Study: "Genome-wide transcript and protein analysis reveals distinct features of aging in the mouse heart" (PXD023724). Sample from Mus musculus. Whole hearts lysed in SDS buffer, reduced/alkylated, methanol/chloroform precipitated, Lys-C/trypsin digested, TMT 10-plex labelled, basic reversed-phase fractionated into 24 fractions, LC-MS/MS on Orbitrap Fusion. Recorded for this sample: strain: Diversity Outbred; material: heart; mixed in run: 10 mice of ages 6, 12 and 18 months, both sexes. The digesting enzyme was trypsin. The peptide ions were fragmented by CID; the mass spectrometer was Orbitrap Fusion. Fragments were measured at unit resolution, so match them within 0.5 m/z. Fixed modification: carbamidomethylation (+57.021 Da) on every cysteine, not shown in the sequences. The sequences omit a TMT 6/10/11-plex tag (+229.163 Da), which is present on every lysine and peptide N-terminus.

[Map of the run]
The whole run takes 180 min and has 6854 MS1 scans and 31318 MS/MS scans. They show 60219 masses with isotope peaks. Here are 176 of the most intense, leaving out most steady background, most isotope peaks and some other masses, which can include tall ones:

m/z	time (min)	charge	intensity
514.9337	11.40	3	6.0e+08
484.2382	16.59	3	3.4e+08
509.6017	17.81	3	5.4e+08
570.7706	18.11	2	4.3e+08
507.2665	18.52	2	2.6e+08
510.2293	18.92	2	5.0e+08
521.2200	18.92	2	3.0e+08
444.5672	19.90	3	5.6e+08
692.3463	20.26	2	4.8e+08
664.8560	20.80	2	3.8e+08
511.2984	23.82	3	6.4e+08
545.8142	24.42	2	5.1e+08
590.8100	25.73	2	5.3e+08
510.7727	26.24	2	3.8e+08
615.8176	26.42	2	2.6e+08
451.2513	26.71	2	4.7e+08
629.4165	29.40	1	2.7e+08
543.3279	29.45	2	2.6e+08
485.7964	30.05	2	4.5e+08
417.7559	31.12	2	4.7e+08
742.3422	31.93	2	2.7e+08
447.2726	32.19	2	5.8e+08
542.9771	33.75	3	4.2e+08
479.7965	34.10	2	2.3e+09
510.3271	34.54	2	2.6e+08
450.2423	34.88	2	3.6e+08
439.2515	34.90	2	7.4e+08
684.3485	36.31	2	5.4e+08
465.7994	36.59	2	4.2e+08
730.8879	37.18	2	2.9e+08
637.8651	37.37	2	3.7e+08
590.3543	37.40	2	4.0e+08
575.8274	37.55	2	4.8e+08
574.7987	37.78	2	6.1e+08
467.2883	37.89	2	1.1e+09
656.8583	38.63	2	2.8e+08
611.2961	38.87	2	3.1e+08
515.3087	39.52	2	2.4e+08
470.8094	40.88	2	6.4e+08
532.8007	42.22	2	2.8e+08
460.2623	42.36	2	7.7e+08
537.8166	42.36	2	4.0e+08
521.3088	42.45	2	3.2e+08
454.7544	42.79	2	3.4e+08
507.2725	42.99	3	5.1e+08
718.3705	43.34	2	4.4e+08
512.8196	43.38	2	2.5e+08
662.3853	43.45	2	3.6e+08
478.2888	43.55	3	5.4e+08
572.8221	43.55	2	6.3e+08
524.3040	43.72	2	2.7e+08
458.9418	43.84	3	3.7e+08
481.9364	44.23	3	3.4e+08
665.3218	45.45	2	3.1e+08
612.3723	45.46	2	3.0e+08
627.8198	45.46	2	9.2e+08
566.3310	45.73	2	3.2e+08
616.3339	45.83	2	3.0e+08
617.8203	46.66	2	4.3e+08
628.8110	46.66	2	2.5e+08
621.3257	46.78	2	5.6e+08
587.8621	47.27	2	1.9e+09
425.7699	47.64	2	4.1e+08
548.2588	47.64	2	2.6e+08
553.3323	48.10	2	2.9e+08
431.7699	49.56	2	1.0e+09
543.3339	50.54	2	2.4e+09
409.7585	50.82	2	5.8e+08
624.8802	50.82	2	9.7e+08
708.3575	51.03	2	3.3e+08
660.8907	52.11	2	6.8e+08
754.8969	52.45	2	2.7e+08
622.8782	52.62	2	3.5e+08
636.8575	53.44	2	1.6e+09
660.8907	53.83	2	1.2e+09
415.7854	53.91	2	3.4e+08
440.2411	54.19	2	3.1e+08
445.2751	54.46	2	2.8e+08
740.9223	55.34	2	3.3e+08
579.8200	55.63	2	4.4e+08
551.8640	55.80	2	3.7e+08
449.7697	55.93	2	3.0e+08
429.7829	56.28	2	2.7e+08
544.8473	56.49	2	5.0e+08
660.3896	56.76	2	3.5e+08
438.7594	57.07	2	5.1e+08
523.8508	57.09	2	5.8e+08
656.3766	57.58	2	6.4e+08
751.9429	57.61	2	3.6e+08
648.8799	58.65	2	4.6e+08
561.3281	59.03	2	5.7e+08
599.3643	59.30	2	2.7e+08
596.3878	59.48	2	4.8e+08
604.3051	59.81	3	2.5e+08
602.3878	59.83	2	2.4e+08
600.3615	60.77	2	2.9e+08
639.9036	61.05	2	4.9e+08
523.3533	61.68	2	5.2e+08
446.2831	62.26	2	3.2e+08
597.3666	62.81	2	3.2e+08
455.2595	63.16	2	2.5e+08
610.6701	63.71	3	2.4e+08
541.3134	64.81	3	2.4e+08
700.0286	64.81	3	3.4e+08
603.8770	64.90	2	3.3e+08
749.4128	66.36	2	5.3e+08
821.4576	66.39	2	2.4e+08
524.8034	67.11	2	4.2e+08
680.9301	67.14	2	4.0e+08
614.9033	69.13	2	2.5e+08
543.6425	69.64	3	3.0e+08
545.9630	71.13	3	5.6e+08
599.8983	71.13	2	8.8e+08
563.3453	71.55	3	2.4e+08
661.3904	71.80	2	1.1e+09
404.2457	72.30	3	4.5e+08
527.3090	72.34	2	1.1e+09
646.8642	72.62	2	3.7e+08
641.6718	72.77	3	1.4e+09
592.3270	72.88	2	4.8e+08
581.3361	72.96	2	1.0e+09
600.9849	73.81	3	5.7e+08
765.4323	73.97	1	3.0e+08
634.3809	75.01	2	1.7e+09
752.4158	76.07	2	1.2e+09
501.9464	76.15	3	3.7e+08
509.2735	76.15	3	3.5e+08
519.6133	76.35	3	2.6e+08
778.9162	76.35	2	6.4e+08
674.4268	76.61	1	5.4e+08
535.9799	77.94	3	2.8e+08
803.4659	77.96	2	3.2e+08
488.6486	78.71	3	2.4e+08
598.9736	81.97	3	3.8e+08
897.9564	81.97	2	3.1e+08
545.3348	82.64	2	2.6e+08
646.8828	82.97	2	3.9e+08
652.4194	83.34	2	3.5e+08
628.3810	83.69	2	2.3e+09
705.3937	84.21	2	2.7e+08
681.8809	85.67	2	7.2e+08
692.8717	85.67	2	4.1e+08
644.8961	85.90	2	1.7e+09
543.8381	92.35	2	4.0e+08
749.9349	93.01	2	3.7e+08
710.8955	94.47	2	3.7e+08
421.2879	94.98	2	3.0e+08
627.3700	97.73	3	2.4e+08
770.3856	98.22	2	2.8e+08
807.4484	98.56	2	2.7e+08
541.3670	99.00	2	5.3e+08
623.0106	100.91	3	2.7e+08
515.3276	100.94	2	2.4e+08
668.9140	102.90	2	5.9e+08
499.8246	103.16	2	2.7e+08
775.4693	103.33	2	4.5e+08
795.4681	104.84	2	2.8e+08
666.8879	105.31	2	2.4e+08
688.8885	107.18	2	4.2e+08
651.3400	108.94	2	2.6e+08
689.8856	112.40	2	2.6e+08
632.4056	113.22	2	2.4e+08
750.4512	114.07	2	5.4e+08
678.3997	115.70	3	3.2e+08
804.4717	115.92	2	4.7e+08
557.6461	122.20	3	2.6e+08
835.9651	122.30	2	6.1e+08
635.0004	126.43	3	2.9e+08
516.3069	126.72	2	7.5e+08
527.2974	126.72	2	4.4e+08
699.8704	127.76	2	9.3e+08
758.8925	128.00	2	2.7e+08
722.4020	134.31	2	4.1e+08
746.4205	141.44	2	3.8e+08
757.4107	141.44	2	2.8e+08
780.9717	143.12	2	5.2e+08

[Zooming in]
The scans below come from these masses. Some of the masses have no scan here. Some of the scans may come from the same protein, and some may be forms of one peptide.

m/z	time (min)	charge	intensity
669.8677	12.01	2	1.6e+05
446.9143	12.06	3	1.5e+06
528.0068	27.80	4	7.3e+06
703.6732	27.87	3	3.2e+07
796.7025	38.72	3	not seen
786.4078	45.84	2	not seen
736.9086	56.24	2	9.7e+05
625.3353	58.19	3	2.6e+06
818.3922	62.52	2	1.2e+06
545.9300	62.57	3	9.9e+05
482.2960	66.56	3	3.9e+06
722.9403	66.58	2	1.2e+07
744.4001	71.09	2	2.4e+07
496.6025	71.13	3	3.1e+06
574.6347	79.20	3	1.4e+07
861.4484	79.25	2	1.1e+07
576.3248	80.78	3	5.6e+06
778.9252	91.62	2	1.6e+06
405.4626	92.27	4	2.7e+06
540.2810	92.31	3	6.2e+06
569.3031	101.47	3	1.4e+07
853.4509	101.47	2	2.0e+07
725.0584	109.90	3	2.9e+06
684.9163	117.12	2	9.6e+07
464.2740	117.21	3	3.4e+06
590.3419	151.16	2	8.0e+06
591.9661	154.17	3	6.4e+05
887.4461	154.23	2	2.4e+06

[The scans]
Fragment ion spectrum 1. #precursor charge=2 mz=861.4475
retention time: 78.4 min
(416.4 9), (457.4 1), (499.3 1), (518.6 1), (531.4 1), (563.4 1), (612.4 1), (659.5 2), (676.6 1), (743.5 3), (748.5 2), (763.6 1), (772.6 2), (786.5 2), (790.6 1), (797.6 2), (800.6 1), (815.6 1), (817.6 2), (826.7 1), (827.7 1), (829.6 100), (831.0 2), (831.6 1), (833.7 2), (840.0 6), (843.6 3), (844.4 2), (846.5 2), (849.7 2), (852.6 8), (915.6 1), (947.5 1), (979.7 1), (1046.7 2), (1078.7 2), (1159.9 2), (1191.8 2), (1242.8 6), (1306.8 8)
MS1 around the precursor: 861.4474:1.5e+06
Peptide candidates: {"GM[+15.9949]ELSSEVLDIQR": 0.99}
Protein: Nebulette (Nebl, B7ZCI2)
Peak annotations:
| m/z | ion |
|---|---|
| 416.4 | y3 |
| 743.5 | y6 |
| 1159.9 | y10 |
| 1078.7 | b8 |
| 1191.8 | b9 |
| 1306.8 | b10 |
| 659.5 | b4-17 |
| 852.6 | p-18(2+) |

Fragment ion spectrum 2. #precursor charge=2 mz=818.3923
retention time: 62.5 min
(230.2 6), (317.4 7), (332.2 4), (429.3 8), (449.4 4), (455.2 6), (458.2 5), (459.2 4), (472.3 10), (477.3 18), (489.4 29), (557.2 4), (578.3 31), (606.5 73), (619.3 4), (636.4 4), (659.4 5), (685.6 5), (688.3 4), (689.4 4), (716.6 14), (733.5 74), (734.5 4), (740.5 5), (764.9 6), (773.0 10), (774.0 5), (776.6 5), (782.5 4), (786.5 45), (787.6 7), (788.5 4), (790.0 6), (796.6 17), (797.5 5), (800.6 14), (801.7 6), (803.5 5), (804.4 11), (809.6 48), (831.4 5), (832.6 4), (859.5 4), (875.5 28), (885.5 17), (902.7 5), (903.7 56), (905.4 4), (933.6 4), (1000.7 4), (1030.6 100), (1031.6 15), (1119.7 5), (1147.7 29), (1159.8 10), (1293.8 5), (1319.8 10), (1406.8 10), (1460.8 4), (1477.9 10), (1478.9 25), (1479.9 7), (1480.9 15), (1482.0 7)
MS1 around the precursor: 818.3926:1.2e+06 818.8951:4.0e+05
Peptide candidates: {"SCEPTVPFPCGR": 0.99}
Protein: Coagulation factor IX (F9, P16294)
Peak annotations:
| m/z | ion |
|---|---|
| 489.4 | y4 |
| 636.4 | y5 |
| 733.5 | y6 |
| 933.6 | y8 |
| 1030.6 | y9 |
| 1159.8 | y10 |
| 1319.8 | y11 |
| 317.4 | b1 |
| 477.3 | b2 |
| 606.5 | b3 |
| 804.4 | b5 |
| 903.7 | b6 |
| 1000.7 | b7 |
| 1147.7 | b8 |
| 472.3 | y4-17 |
| 619.3 | y5-17 |
| 685.6 | b4-18 |
| 786.5 | b5-18 |
| 885.5 | b6-18 |
| 449.4 | a2 |
| 578.3 | a3 |
| 776.6 | a5 |
| 875.5 | a6 |
| 1119.7 | a8 |
| 809.6 | p-18(2+) |
| 734.5 | y6+i |
| 787.6 | b5-18+i |
| 1031.6 | y9+i |

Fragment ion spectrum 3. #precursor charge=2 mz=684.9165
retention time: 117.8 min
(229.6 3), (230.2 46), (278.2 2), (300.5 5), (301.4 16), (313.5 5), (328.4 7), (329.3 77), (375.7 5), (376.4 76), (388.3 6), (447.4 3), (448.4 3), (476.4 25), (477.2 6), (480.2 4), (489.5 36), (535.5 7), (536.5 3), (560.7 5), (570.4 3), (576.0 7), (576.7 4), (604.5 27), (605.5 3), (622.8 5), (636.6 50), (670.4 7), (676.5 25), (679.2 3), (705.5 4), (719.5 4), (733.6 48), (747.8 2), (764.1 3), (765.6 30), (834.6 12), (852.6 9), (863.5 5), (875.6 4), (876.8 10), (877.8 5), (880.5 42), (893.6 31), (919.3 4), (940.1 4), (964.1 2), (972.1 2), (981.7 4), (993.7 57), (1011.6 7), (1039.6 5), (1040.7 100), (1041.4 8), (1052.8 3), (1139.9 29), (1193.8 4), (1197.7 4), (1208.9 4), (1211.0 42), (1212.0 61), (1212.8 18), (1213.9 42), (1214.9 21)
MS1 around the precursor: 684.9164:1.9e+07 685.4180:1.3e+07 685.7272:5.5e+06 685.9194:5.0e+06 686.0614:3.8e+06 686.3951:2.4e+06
Peptide candidates: {"VFQEFIK": 0.99}
Protein: Annexin A6 (Anxa6, P14824)
Peak annotations:
| m/z | ion |
|---|---|
| 376.4 | y1 |
| 489.5 | y2 |
| 636.6 | y3 |
| 765.6 | y4 |
| 893.6 | y5 |
| 447.4 | y5(2+) |
| 1040.7 | y6 |
| 329.3 | b1 |
| 476.4 | b2 |
| 604.5 | b3 |
| 733.6 | b4 |
| 880.5 | b5 |
| 993.7 | b6 |
| 875.6 | y5-18 |
| 863.5 | b5-17 |
| 301.4 | a1 |
| 852.6 | a5 |
| 477.2 | b2+i |
| 605.5 | b3+i |

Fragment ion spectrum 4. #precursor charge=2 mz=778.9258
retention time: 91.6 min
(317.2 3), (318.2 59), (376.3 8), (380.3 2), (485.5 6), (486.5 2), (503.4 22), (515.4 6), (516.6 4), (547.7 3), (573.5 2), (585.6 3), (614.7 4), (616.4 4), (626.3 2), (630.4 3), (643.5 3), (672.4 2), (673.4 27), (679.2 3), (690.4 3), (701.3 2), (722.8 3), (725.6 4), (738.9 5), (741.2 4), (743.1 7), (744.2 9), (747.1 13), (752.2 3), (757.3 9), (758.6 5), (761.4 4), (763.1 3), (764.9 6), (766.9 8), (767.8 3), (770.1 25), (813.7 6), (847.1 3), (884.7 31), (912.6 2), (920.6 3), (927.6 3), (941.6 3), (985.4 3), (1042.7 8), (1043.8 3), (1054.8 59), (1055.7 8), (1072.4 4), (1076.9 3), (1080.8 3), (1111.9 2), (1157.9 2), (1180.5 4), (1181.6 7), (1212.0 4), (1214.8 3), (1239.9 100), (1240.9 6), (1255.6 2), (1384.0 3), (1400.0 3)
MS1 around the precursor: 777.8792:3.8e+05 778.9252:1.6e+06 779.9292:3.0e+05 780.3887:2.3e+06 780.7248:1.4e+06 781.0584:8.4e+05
Peptide candidates: {"IAATNLAGIGQPSD": 0.99}
Protein: Myomesin 2 (Myom2, Q14BI5)
Peak annotations:
| m/z | ion |
|---|---|
| 318.2 | y3 |
| 503.4 | y5 |
| 616.4 | y6 |
| 673.4 | y7 |
| 1214.8 | y13 |
| 485.5 | b3 |
| 813.7 | b6 |
| 884.7 | b7 |
| 941.6 | b8 |
| 1054.8 | b9 |
| 1111.9 | b10 |
| 1239.9 | b11 |
| 770.1 | p-18(2+) |
| 486.5 | b3+i |
| 1240.9 | b11+i |

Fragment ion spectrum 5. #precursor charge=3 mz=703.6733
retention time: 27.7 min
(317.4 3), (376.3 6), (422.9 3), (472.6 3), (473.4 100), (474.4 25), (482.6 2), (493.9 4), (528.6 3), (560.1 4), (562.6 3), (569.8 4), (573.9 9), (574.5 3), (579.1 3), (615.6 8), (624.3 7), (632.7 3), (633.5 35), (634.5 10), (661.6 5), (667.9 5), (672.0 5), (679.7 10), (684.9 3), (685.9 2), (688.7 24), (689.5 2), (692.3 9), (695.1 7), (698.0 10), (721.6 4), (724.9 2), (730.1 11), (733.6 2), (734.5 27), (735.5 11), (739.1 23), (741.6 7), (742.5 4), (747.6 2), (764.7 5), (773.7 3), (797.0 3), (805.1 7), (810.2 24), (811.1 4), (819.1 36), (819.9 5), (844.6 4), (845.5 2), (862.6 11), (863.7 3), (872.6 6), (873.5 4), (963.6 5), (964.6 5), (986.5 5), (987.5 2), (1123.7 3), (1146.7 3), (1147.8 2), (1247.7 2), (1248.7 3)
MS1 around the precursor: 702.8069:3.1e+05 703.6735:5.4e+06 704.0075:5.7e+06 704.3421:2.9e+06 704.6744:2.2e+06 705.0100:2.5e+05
Peptide candidates: {"CHTIMNCTQTCPK": 0.99}
Protein: Succinate dehydrogenase [ubiquinone] iron-sulfur subunit, mitochondrial (Sdhb, Q9CQA3)
Peak annotations:
| m/z | ion |
|---|---|
| 376.3 | y1 |
| 473.4 | y2 |
| 633.5 | y3 |
| 734.5 | y4 |
| 862.6 | y5 |
| 963.6 | y6 |
| 482.6 | y6(2+) |
| 1123.7 | y7 |
| 562.6 | y7(2+) |
| 684.9 | y9(2+) |
| 872.6 | b5 |
| 986.5 | b6 |
| 493.9 | b6(2+) |
| 573.9 | b7(2+) |
| 1247.7 | b8 |
| 624.3 | b8(2+) |
| 688.7 | b9(2+) |
| 739.1 | b10(2+) |
| 819.1 | b11(2+) |
| 679.7 | b9-18(2+) |
| 730.1 | b10-18(2+) |
| 810.2 | b11-18(2+) |
| 698.0 | p-18(3+) |
| 474.4 | y2+i |
| 634.5 | y3+i |
| 735.5 | y4+i |
| 863.7 | y5+i |
| 873.5 | b5+i |
| 987.5 | b6+i |

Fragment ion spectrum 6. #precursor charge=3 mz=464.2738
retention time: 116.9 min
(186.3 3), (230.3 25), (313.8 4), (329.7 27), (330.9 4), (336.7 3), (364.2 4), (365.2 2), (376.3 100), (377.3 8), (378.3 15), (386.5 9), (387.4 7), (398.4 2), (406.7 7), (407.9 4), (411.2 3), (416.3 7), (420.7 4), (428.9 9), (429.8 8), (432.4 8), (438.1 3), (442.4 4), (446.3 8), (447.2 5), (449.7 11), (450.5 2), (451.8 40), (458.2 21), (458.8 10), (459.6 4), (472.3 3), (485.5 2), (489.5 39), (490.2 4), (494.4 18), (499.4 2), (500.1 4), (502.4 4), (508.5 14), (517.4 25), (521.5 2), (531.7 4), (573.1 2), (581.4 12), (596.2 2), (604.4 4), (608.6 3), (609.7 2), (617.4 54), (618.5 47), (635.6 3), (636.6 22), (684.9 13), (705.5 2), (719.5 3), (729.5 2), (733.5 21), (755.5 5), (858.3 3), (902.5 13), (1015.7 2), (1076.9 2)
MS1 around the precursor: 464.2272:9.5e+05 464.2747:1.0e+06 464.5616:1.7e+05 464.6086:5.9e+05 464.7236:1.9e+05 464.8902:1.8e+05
Relative to scan 3, the neutral mass is about 21.98 Da heavier. Shared peaks include scan 3's b3, y1, y2 and y3. Shifted by that mass: scan 3's b4 to 755.5, b5 to 902.5, b6 to 1015.7.
Peptide candidates: {"VFQEFIK and a sodium ion in place of a proton (+21.982 Da), position not fixed by the fragments": 0.90}
Protein: Annexin A6 (Anxa6, P14824)
Peak annotations:
| m/z | ion |
|---|---|
| 376.3 | y1 |
| 489.5 | y2 |
| 636.6 | y3 |
| 604.4 | b3 |
| 755.5 | b4 |
| 378.3 | b4(2+) |
| 902.5 | b5 |
| 451.8 | b5(2+) |
| 1015.7 | b6 |
| 508.5 | b6(2+) |
| 499.4 | b6-18(2+) |
| 377.3 | y1+i |

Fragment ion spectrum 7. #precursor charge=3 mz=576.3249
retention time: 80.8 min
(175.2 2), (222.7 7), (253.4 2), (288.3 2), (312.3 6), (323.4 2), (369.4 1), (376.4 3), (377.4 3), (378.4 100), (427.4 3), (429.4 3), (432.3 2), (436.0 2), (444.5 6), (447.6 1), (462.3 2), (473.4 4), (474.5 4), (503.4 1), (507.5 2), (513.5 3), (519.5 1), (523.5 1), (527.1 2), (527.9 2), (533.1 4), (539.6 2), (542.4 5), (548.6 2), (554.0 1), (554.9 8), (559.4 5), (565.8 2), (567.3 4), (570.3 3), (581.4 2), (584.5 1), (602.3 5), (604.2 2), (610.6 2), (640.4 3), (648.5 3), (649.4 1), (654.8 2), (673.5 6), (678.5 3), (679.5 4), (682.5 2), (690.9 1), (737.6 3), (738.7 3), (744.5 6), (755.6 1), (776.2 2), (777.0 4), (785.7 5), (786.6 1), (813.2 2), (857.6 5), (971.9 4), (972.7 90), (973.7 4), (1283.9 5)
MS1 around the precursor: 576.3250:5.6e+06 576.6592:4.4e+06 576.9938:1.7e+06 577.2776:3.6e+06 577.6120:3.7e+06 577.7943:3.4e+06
Peptide candidates: {"SDAVAALDPVDLRR": 0.99}
Protein: Myomesin 2 (Myom2, Q14BI5)
Peak annotations:
| m/z | ion |
|---|---|
| 175.2 | y1 |
| 444.5 | y3 |
| 559.4 | y4 |
| 378.4 | y6(2+) |
| 436.0 | y7(2+) |
| 648.5 | y12(2+) |
| 432.3 | b2 |
| 503.4 | b3 |
| 673.5 | b5 |
| 744.5 | b6 |
| 857.6 | b7 |
| 429.4 | b7(2+) |
| 972.7 | b8 |
| 1283.9 | b11 |
| 777.0 | b13(2+) |
| 737.6 | y6-18 |
| 973.7 | b8+i |

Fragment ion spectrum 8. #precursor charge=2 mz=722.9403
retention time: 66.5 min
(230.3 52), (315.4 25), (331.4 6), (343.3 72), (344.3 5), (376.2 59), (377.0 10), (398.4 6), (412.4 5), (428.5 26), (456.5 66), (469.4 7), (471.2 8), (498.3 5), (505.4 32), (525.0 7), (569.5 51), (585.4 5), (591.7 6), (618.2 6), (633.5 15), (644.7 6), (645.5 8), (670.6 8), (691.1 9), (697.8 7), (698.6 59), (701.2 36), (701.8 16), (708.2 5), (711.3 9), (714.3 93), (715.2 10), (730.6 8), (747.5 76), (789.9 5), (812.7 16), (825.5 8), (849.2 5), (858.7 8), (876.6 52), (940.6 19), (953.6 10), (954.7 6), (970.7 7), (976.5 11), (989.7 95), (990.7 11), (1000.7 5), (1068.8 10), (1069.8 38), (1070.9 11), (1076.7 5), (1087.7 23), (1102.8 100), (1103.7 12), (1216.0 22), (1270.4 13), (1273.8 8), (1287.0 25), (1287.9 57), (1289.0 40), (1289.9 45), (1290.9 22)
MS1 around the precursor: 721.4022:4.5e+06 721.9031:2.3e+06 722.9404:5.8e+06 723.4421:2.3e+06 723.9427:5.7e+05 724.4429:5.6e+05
Peptide candidates: {"LIIENQEK": 0.90}
Peak annotations:
| m/z | ion |
|---|---|
| 376.2 | y1 |
| 505.4 | y2 |
| 633.5 | y3 |
| 747.5 | y4 |
| 876.6 | y5 |
| 989.7 | y6 |
| 1102.8 | y7 |
| 343.3 | b1 |
| 456.5 | b2 |
| 569.5 | b3 |
| 698.6 | b4 |
| 812.7 | b5 |
| 940.6 | b6 |
| 1069.8 | b7 |
| 730.6 | y4-17 |
| 858.7 | y5-18 |
| 315.4 | a1 |
| 428.5 | a2 |
| 670.6 | a4 |
| 714.3 | p-18(2+) |
| 990.7 | y6+i |
| 1070.9 | b7+i |
| 1103.7 | y7+i |

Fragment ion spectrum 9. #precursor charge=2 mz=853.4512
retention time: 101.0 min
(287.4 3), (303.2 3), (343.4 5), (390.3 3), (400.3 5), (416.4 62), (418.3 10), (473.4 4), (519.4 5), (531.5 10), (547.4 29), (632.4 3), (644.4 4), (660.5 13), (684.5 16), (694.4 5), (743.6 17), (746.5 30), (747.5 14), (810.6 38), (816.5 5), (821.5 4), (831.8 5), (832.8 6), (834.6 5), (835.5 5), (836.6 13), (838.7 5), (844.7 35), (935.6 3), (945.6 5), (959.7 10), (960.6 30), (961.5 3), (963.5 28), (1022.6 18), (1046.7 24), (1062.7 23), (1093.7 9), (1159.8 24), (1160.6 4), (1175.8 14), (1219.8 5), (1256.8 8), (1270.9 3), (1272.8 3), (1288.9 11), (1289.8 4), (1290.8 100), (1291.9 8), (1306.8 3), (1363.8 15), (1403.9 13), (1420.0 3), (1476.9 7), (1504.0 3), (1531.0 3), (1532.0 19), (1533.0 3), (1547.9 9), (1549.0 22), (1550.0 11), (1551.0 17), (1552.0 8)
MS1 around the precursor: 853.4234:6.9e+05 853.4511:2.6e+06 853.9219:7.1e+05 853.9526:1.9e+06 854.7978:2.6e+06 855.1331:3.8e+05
Against scan 1, this peptide measures about 15.99 Da lighter. The peaks in common include scan 1's y3, y6 and y10. Moved by the same mass: that scan's b8 to 1062.7, b9 to 1175.8, b10 to 1290.8.
Peptide candidates: {"GMELSSEVLDIQR": 0.99}
Protein: Nebulette (Nebl, B7ZCI2)
Peak annotations:
| m/z | ion |
|---|---|
| 303.2 | y2 |
| 416.4 | y3 |
| 531.5 | y4 |
| 644.4 | y5 |
| 743.6 | y6 |
| 959.7 | y8 |
| 1046.7 | y9 |
| 1159.8 | y10 |
| 1288.9 | y11 |
| 1420.0 | y12 |
| 287.4 | b1 |
| 418.3 | b2 |
| 547.4 | b3 |
| 660.5 | b4 |
| 747.5 | b5 |
| 834.6 | b6 |
| 963.5 | b7 |
| 1062.7 | b8 |
| 1175.8 | b9 |
| 1290.8 | b10 |
| 1403.9 | b11 |
| 1532.0 | b12 |
| 1270.9 | y11-18 |
| 400.3 | b2-18 |
| 816.5 | b6-18 |
| 945.6 | b7-18 |
| 1272.8 | b10-18 |
| 390.3 | a2 |
| 519.4 | a3 |
| 935.6 | a7 |
| 1504.0 | a12 |
| 844.7 | p-18(2+) |
| 1160.6 | y10+i |
| 1289.8 | y11+i |
| 1291.9 | b10+i |
| 1533.0 | b12+i |

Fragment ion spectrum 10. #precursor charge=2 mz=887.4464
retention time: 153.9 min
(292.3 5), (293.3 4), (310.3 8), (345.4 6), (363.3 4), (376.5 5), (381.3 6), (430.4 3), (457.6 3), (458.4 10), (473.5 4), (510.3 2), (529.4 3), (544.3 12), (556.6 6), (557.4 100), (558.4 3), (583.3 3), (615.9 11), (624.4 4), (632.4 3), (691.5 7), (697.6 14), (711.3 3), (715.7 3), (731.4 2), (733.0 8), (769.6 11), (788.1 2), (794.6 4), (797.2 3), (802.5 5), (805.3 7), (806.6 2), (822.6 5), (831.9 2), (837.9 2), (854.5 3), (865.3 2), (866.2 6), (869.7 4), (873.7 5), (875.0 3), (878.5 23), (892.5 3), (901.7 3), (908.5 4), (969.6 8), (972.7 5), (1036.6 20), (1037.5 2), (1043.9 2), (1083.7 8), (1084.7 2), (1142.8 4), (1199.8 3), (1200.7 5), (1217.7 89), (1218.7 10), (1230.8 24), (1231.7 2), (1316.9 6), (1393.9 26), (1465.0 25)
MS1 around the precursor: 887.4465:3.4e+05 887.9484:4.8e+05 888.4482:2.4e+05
Peptide candidates: {"DLVPDLSNFYAQY": 0.99}
Protein: Succinate dehydrogenase [ubiquinone] iron-sulfur subunit, mitochondrial (Sdhb, Q9CQA3)
Peak annotations:
| m/z | ion |
|---|---|
| 310.3 | y2 |
| 381.3 | y3 |
| 544.3 | y4 |
| 691.5 | y5 |
| 892.5 | y7 |
| 1217.7 | y10 |
| 1316.9 | y11 |
| 345.4 | b1 |
| 458.4 | b2 |
| 557.4 | b3 |
| 769.6 | b5 |
| 969.6 | b7 |
| 1083.7 | b8 |
| 1230.8 | b9 |
| 1393.9 | b10 |
| 1465.0 | b11 |
| 292.3 | y2-18 |
| 363.3 | y3-18 |
| 1199.8 | y10-18 |
| 1200.7 | y10-17 |
| 430.4 | a2 |
| 529.4 | a3 |
| 878.5 | p-18(2+) |
| 558.4 | b3+i |
| 1084.7 | b8+i |
| 1218.7 | y10+i |
| 1231.7 | b9+i |

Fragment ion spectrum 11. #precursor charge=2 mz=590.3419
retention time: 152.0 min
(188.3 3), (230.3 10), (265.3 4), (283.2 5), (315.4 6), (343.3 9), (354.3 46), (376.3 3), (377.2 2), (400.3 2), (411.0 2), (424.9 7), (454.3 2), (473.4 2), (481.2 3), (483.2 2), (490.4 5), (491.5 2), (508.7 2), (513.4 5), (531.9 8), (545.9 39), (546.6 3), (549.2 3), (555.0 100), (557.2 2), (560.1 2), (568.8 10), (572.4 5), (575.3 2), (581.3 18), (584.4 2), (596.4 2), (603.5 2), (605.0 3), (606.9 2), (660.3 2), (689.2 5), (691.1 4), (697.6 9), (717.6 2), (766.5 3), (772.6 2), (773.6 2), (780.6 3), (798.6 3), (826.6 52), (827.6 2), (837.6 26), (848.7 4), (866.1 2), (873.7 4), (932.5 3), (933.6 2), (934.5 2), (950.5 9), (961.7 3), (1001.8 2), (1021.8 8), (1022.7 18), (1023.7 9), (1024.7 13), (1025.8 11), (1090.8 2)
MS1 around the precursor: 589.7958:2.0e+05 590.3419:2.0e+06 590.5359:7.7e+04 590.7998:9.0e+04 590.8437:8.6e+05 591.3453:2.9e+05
Peptide candidates: {"LGLALELEA + a sodium ion in place of a proton (+21.982 Da) (site open)": 0.90}
Protein: Non-selective voltage-gated ion channel VDAC2 (Vdac2, Q60930)
Peak annotations:
| m/z | ion |
|---|---|
| 354.3 | y3 |
| 596.4 | y5 |
| 780.6 | y7 |
| 837.6 | y8 |
| 343.3 | b1 |
| 400.3 | b2 |
| 513.4 | b3 |
| 584.4 | b4 |
| 697.6 | b5 |
| 826.6 | b6 |
| 315.4 | a1 |
| 798.6 | a6 |
| 581.3 | p-18(2+) |
| 827.6 | b6+i |

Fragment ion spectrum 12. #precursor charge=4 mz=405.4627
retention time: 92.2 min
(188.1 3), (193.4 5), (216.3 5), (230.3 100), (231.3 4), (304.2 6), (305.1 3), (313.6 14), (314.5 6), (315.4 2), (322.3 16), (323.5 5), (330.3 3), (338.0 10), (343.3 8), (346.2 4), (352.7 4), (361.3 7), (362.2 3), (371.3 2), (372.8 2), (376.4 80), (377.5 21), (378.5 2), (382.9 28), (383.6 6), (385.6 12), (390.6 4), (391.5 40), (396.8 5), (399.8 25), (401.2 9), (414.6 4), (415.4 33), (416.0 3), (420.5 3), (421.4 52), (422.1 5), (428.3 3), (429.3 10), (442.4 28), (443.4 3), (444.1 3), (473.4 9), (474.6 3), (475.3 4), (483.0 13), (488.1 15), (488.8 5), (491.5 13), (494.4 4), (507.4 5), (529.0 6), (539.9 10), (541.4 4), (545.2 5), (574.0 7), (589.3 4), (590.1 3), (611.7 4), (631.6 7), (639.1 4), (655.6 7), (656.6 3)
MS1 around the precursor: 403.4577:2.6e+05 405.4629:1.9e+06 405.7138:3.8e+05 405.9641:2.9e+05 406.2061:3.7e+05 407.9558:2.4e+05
Peptide candidates: {"LVVNFQCDK plus a calcium ion in place of two protons (+37.947 Da), site not determined": 0.90}
Protein: Protein-glutamine gamma-glutamyltransferase 2 (Tgm2, P21981)
Peak annotations:
| m/z | ion |
|---|---|
| 376.4 | y1 |
| 483.0 | y5(2+) |
| 539.9 | y6(2+) |
| 343.3 | b1 |
| 442.4 | b2 |
| 655.6 | b4 |
| 401.2 | p-18(4+) |
| 377.5 | y1+i |
| 443.4 | b2+i |
| 656.6 | b4+i |

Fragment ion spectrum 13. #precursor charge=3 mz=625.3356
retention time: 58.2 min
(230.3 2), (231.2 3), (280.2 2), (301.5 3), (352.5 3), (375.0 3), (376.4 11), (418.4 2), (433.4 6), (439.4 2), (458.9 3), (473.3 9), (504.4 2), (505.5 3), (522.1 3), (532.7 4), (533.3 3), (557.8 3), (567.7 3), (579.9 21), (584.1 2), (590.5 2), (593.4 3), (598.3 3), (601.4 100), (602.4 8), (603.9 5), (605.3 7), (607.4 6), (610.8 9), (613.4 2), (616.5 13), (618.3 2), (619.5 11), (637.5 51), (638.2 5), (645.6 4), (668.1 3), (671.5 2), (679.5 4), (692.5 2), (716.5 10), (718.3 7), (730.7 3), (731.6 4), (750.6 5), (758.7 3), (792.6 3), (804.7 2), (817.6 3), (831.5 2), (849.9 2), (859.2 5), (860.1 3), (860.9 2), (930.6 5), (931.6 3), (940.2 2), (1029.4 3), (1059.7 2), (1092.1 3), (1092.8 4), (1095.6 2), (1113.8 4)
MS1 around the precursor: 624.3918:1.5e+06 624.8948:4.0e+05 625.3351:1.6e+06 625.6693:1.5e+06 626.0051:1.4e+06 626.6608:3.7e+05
Peptide candidates: {"GRGFTPVVDDPVTER": 0.99}
Protein: Nebulette (Nebl, B7ZCI2)
Peak annotations:
| m/z | ion |
|---|---|
| 601.4 | y5 |
| 716.5 | y6 |
| 831.5 | y7 |
| 930.6 | y8 |
| 473.3 | b7(2+) |
| 579.9 | b9(2+) |
| 637.5 | b10(2+) |
| 602.4 | y5+i |
| 931.6 | y8+i |

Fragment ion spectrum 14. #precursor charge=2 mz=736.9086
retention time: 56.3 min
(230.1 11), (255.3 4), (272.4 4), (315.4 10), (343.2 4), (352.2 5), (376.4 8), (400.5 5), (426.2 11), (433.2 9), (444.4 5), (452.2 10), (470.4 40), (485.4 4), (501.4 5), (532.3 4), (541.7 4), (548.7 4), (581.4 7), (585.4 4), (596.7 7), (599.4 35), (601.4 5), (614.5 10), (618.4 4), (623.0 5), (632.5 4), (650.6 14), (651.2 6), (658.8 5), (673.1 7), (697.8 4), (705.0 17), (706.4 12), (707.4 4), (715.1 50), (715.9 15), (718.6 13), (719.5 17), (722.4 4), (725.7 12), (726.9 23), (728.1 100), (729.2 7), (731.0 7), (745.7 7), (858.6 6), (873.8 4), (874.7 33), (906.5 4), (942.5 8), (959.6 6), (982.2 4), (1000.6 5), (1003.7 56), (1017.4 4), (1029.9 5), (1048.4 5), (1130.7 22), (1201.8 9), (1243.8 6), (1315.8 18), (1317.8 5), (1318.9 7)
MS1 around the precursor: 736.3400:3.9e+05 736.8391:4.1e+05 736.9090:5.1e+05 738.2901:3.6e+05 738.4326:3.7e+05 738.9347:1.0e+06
Peptide candidates: {"ITSTLEEPTPR": 0.99}
Protein: Dopamine beta-hydroxylase (Dbh, Q64237)
Peak annotations:
| m/z | ion |
|---|---|
| 272.4 | y2 |
| 470.4 | y4 |
| 599.4 | y5 |
| 942.5 | y8 |
| 1130.7 | y10 |
| 343.2 | b1 |
| 444.4 | b2 |
| 632.5 | b4 |
| 745.7 | b5 |
| 874.7 | b6 |
| 1003.7 | b7 |
| 1201.8 | b9 |
| 255.3 | y2-17 |
| 452.2 | y4-18 |
| 581.4 | y5-18 |
| 426.2 | b2-18 |
| 614.5 | b4-18 |
| 315.4 | a1 |
| 728.1 | p-18(2+) |

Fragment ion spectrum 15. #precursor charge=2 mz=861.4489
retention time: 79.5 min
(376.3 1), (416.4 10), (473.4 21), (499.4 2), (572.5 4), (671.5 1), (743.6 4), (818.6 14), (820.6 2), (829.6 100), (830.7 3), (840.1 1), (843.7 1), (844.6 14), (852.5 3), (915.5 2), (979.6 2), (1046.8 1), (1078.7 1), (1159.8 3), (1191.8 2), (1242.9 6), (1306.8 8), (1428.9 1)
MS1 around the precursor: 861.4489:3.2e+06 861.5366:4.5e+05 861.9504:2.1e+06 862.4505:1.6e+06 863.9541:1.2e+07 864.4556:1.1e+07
The same precursor as scan 1. Recurring here: scan 1's b8, b9, b10, y6 and y10.
Peptide candidates: {"GM[+15.9949]ELSSEVLDIQR": 0.90}
Protein: Nebulette (Nebl, B7ZCI2)
Peak annotations:
| m/z | ion |
|---|---|
| 743.6 | y6 |
| 1159.8 | y10 |
| 979.6 | b7 |
| 1078.7 | b8 |
| 1191.8 | b9 |
| 1306.8 | b10 |
| 416.4 | y3 or b2-18 |
| 852.5 | p-18(2+) |

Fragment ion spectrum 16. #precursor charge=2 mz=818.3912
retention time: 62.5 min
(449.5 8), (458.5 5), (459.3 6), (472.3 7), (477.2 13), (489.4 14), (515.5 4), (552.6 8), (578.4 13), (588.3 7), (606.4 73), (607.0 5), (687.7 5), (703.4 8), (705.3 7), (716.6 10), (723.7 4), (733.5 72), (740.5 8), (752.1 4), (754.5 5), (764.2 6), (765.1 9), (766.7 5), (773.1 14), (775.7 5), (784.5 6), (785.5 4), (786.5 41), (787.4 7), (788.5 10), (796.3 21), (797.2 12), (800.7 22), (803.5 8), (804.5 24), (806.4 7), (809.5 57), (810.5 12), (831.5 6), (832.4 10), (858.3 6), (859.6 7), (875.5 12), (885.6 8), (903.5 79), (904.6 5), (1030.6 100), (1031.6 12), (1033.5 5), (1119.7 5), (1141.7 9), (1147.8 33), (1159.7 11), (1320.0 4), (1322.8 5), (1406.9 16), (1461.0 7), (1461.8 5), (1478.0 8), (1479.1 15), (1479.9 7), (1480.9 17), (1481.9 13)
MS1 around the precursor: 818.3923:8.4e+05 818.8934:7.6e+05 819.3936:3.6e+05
The same precursor as scan 2 and at about the same time. The peaks in common include scan 2's b3, b5, b6, b8, y4, y6, y9 and y10.
Peptide candidates: {"SCEPTVPFPCGR": 0.99}
Protein: Coagulation factor IX (F9, P16294)
Peak annotations:
| m/z | ion |
|---|---|
| 489.4 | y4 |
| 733.5 | y6 |
| 832.4 | y7 |
| 1030.6 | y9 |
| 1159.7 | y10 |
| 477.2 | b2 |
| 606.4 | b3 |
| 703.4 | b4 |
| 804.5 | b5 |
| 903.5 | b6 |
| 1147.8 | b8 |
| 1461.8 | b11 |
| 472.3 | y4-17 |
| 1141.7 | y10-18 |
| 459.3 | b2-18 |
| 588.3 | b3-18 |
| 786.5 | b5-18 |
| 885.6 | b6-18 |
| 449.5 | a2 |
| 578.4 | a3 |
| 875.5 | a6 |
| 1119.7 | a8 |
| 809.5 | p-18(2+) |
| 787.4 | b5-18+i |
| 904.6 | b6+i |
| 1031.6 | y9+i |

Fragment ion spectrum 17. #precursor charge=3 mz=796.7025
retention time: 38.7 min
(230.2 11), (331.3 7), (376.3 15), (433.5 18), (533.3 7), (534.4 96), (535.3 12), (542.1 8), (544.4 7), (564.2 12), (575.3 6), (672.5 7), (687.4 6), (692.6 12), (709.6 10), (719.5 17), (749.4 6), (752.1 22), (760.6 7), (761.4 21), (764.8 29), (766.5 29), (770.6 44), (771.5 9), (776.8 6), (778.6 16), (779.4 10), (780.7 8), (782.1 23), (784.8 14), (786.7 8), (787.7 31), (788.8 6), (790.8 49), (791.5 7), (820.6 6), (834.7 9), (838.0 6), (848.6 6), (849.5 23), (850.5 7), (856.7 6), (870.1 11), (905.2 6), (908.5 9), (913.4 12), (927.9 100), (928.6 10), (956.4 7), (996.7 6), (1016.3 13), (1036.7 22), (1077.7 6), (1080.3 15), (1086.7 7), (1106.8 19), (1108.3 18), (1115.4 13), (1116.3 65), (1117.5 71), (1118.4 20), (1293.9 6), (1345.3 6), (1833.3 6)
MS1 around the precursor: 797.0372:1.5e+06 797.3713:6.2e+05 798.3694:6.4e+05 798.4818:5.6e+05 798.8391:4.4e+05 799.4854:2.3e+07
Peptide candidates: {"SCSGVEFSTSGSSNTDTGK with a sodium ion in place of a proton (+21.982 Da); the site is not settled": 0.90}
Protein: Non-selective voltage-gated ion channel VDAC2 (Vdac2, Q60930)
Peak annotations:
| m/z | ion |
|---|---|
| 376.3 | y1 |
| 433.5 | y2 |
| 534.4 | y3 |
| 1117.5 | y9 |
| 770.6 | y13(2+) |
| 834.7 | y14(2+) |
| 1036.7 | y18(2+) |
| 564.2 | b3 |
| 849.5 | b6 |
| 996.7 | b7 |
| 752.1 | b13(2+) |
| 927.9 | b16(2+) |
| 761.4 | y13-18(2+) |
| 790.8 | p-18(3+) |
| 535.3 | y3+i |
| 1118.4 | y9+i |

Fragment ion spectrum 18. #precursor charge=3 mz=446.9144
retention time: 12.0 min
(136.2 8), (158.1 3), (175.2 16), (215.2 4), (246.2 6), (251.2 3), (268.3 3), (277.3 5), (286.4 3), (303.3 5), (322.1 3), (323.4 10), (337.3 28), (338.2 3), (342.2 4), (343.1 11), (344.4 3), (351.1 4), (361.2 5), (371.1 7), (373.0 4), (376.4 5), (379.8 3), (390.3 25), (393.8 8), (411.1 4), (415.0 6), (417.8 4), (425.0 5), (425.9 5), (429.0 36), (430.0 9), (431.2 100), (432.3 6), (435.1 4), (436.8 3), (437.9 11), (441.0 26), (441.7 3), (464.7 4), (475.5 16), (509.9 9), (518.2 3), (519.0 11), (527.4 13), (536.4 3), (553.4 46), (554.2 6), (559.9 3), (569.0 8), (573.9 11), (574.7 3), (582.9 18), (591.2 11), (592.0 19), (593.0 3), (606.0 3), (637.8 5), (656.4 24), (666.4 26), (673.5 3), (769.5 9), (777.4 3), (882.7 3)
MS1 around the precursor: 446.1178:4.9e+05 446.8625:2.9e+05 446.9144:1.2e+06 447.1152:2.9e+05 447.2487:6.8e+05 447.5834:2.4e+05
Peptide candidates: {"RASEIYSQR": 0.99}
Protein: Nebulette (Nebl, B7ZCI2)
Peak annotations:
| m/z | ion |
|---|---|
| 175.2 | y1 |
| 303.3 | y2 |
| 390.3 | y3 |
| 553.4 | y4 |
| 277.3 | y4(2+) |
| 666.4 | y5 |
| 673.5 | b4 |
| 337.3 | b4(2+) |
| 393.8 | b5(2+) |
| 475.5 | b6(2+) |
| 519.0 | b7(2+) |
| 582.9 | b8(2+) |
| 527.4 | b3-17 |
| 509.9 | b7-18(2+) |
| 573.9 | b8-18(2+) |
| 441.0 | p-18(3+) |
| 136.2 | Y immonium |
| 554.2 | y4+i |

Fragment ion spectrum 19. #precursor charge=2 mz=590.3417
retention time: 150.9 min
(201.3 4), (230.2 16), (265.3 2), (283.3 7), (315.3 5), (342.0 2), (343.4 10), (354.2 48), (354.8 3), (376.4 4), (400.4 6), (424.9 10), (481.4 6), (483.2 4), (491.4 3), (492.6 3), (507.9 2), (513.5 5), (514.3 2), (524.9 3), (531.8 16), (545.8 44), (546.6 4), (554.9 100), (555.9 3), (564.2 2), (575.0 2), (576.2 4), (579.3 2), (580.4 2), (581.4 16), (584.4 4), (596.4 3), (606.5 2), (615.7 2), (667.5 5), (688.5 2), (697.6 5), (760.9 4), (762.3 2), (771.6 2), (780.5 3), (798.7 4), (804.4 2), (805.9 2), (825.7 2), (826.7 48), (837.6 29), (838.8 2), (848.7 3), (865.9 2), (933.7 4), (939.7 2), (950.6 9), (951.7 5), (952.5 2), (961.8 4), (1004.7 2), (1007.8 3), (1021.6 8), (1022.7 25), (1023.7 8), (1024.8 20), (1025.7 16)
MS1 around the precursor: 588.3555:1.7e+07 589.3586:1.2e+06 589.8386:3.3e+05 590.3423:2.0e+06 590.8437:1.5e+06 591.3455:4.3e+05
Same precursor as scan 11. The peaks in common include that scan's b3, b4, b5, b6, y3, y5, y7 and y8.
Peptide candidates: {"LGLALELEA with a sodium ion in place of a proton (+21.982 Da); the site is not settled": 0.90}
Protein: Non-selective voltage-gated ion channel VDAC2 (Vdac2, Q60930)
Peak annotations:
| m/z | ion |
|---|---|
| 354.2 | y3 |
| 596.4 | y5 |
| 667.5 | y6 |
| 780.5 | y7 |
| 837.6 | y8 |
| 343.4 | b1 |
| 400.4 | b2 |
| 513.5 | b3 |
| 584.4 | b4 |
| 697.6 | b5 |
| 826.7 | b6 |
| 939.7 | b7 |
| 315.3 | a1 |
| 798.7 | a6 |
| 581.4 | p-18(2+) |
| 838.8 | y8+i |

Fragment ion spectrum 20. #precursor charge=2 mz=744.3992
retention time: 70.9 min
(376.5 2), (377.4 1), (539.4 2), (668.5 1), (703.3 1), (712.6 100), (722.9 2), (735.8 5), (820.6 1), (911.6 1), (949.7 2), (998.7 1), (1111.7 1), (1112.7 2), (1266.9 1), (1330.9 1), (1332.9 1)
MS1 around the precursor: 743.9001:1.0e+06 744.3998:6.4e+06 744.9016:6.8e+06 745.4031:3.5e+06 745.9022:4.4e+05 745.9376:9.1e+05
Peptide candidates: {"M[+15.9949]LSGWEYK": 0.90}
Protein: Nebulette (Nebl, B7ZCI2)
Peak annotations:
| m/z | ion |
|---|---|
| 376.5 | y1 |
| 539.4 | y2 |
| 668.5 | y3 |
| 820.6 | b5 |
| 949.7 | b6 |
| 1112.7 | b7 |

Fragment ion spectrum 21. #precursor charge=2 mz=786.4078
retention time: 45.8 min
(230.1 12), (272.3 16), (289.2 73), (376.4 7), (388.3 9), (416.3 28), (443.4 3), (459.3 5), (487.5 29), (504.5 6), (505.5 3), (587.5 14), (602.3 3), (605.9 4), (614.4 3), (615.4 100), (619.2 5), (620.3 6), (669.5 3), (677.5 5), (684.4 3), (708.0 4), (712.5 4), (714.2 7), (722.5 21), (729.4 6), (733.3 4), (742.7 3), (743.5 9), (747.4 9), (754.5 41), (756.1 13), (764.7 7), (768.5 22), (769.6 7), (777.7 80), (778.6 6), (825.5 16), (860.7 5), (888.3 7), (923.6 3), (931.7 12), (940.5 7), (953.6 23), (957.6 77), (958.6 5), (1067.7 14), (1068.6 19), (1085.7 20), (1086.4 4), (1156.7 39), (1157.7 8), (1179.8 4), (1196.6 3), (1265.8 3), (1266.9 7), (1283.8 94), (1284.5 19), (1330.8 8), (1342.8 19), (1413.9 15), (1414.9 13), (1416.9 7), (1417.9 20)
Peptide candidates: {"WAQPLQNTDNR": 0.99}
Protein: EH domain-containing protein 4 (Ehd4, Q9EQP2)
Peak annotations:
| m/z | ion |
|---|---|
| 289.2 | y2 |
| 619.2 | y5 |
| 747.4 | y6 |
| 860.7 | y7 |
| 957.6 | y8 |
| 1085.7 | y9 |
| 1156.7 | y10 |
| 416.3 | b1 |
| 487.5 | b2 |
| 615.4 | b3 |
| 712.5 | b4 |
| 825.5 | b5 |
| 953.6 | b6 |
| 1067.7 | b7 |
| 1283.8 | b9 |
| 272.3 | y2-17 |
| 602.3 | y5-17 |
| 729.4 | y6-18 |
| 940.5 | y8-17 |
| 1068.6 | y9-17 |
| 1265.8 | b9-18 |
| 1266.9 | b9-17 |
| 388.3 | a1 |
| 459.3 | a2 |
| 587.5 | a3 |
| 684.4 | a4 |
| 777.7 | p-18(2+) |
| 958.6 | y8+i |
| 1157.7 | y10+i |

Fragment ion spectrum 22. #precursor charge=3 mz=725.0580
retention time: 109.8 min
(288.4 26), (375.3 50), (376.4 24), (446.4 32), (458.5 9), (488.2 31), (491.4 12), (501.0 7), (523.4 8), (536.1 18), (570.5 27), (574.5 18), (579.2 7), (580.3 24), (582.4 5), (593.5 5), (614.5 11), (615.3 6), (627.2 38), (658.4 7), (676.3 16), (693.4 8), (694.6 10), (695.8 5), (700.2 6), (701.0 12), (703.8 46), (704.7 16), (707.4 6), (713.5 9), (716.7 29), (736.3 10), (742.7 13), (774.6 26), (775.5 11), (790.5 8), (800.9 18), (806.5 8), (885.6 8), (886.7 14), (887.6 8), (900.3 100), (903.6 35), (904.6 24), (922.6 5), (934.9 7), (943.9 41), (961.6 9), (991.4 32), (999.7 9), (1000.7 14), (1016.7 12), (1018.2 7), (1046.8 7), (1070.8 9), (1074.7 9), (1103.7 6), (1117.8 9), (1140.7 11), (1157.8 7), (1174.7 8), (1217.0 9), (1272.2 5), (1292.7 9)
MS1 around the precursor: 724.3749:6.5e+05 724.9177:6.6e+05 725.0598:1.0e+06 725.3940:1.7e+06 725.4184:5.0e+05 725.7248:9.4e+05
Peptide candidates: {"EAAIQGSLASLEAEQASIR": 0.99}
Protein: FYVE and coiled-coil domain-containing protein 1 (Fyco1, Q8VDC1)
Peak annotations:
| m/z | ion |
|---|---|
| 288.4 | y2 |
| 375.3 | y3 |
| 446.4 | y4 |
| 574.5 | y5 |
| 703.8 | y6 |
| 774.6 | y7 |
| 903.6 | y8 |
| 1016.7 | y9 |
| 1103.7 | y10 |
| 1174.7 | y11 |
| 716.7 | y14(2+) |
| 614.5 | b4 |
| 742.7 | b5 |
| 886.7 | b7 |
| 999.7 | b8 |
| 1070.8 | b9 |
| 536.1 | b9(2+) |
| 1157.8 | b10 |
| 736.3 | b13(2+) |
| 900.3 | b16(2+) |
| 943.9 | b17(2+) |
| 885.6 | y8-18 |
| 570.5 | b10-18(2+) |
| 627.2 | b11-18(2+) |
| 934.9 | b17-18(2+) |
| 991.4 | b18-18(2+) |
| 704.7 | y6+i |
| 775.5 | y7+i |
| 887.6 | b7+i |
| 904.6 | y8+i |

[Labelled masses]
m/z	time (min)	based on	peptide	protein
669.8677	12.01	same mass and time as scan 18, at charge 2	RASEIYSQR	Nebl
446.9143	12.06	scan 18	RASEIYSQR	Nebl
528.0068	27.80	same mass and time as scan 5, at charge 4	CHTIMNCTQTCPK	Sdhb
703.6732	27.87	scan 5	CHTIMNCTQTCPK	Sdhb
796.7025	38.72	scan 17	SCSGVEFSTSGSSNTDTGK, carrying a sodium ion in place of a proton (+21.982 Da) at an undetermined site	Vdac2
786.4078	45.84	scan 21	WAQPLQNTDNR	Ehd4
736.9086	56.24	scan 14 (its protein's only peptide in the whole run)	ITSTLEEPTPR	Dbh (rests on one peptide)
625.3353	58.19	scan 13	GRGFTPVVDDPVTER	Nebl
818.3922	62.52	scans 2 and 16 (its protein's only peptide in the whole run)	SCEPTVPFPCGR	F9 (rests on one peptide)
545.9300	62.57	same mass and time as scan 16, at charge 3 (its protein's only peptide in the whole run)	SCEPTVPFPCGR	F9 (rests on one peptide)
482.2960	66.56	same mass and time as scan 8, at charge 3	LIIENQEK	-
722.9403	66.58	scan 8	LIIENQEK	-
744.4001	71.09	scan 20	M[+15.9949]LSGWEYK	Nebl
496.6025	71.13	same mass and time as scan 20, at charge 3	M[+15.9949]LSGWEYK	Nebl
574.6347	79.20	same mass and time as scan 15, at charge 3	GM[+15.9949]ELSSEVLDIQR	Nebl
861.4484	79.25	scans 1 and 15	GM[+15.9949]ELSSEVLDIQR	Nebl
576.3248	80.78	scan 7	SDAVAALDPVDLRR	Myom2
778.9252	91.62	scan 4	IAATNLAGIGQPSD	Myom2
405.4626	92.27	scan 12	LVVNFQCDK and a calcium ion in place of two protons (+37.947 Da), position not fixed by the fragments	Tgm2
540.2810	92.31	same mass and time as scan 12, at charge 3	LVVNFQCDK and a calcium ion in place of two protons (+37.947 Da), position not fixed by the fragments	Tgm2
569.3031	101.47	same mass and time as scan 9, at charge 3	GMELSSEVLDIQR	Nebl
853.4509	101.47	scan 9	GMELSSEVLDIQR	Nebl
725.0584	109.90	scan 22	EAAIQGSLASLEAEQASIR	Fyco1
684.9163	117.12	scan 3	VFQEFIK	Anxa6
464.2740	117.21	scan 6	VFQEFIK with a sodium ion in place of a proton (+21.982 Da); the site is not settled	Anxa6
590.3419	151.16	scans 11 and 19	LGLALELEA, carrying a sodium ion in place of a proton (+21.982 Da) at an undetermined site	Vdac2
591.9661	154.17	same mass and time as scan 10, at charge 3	DLVPDLSNFYAQY	Sdhb
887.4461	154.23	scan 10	DLVPDLSNFYAQY	Sdhb

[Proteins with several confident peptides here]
- Scans 1, 9, 13, 15, 18 and 20: 4 peptides of Nebulette (Nebl, B7ZCI2). These scans cover residues 298-305, 424-436, 550-558 and 794-808 of its 1014 residues.
- Scans 4 and 7: 2 peptides of Myomesin 2 (Myom2, Q14BI5). These scans cover residues 472-485 and 785-798 of its 1463 residues.
- Scans 5 and 10: 2 peptides of Succinate dehydrogenase [ubiquinone] iron-sulfur subunit, mitochondrial (Sdhb, Q9CQA3). These scans cover residues 140-152 and 245-257 of its 282 residues.
- Scans 11, 17 and 19: 2 peptides of Non-selective voltage-gated ion channel VDAC2 (Vdac2, Q60930). These scans cover residues 47-65 and 287-295 of its 295 residues.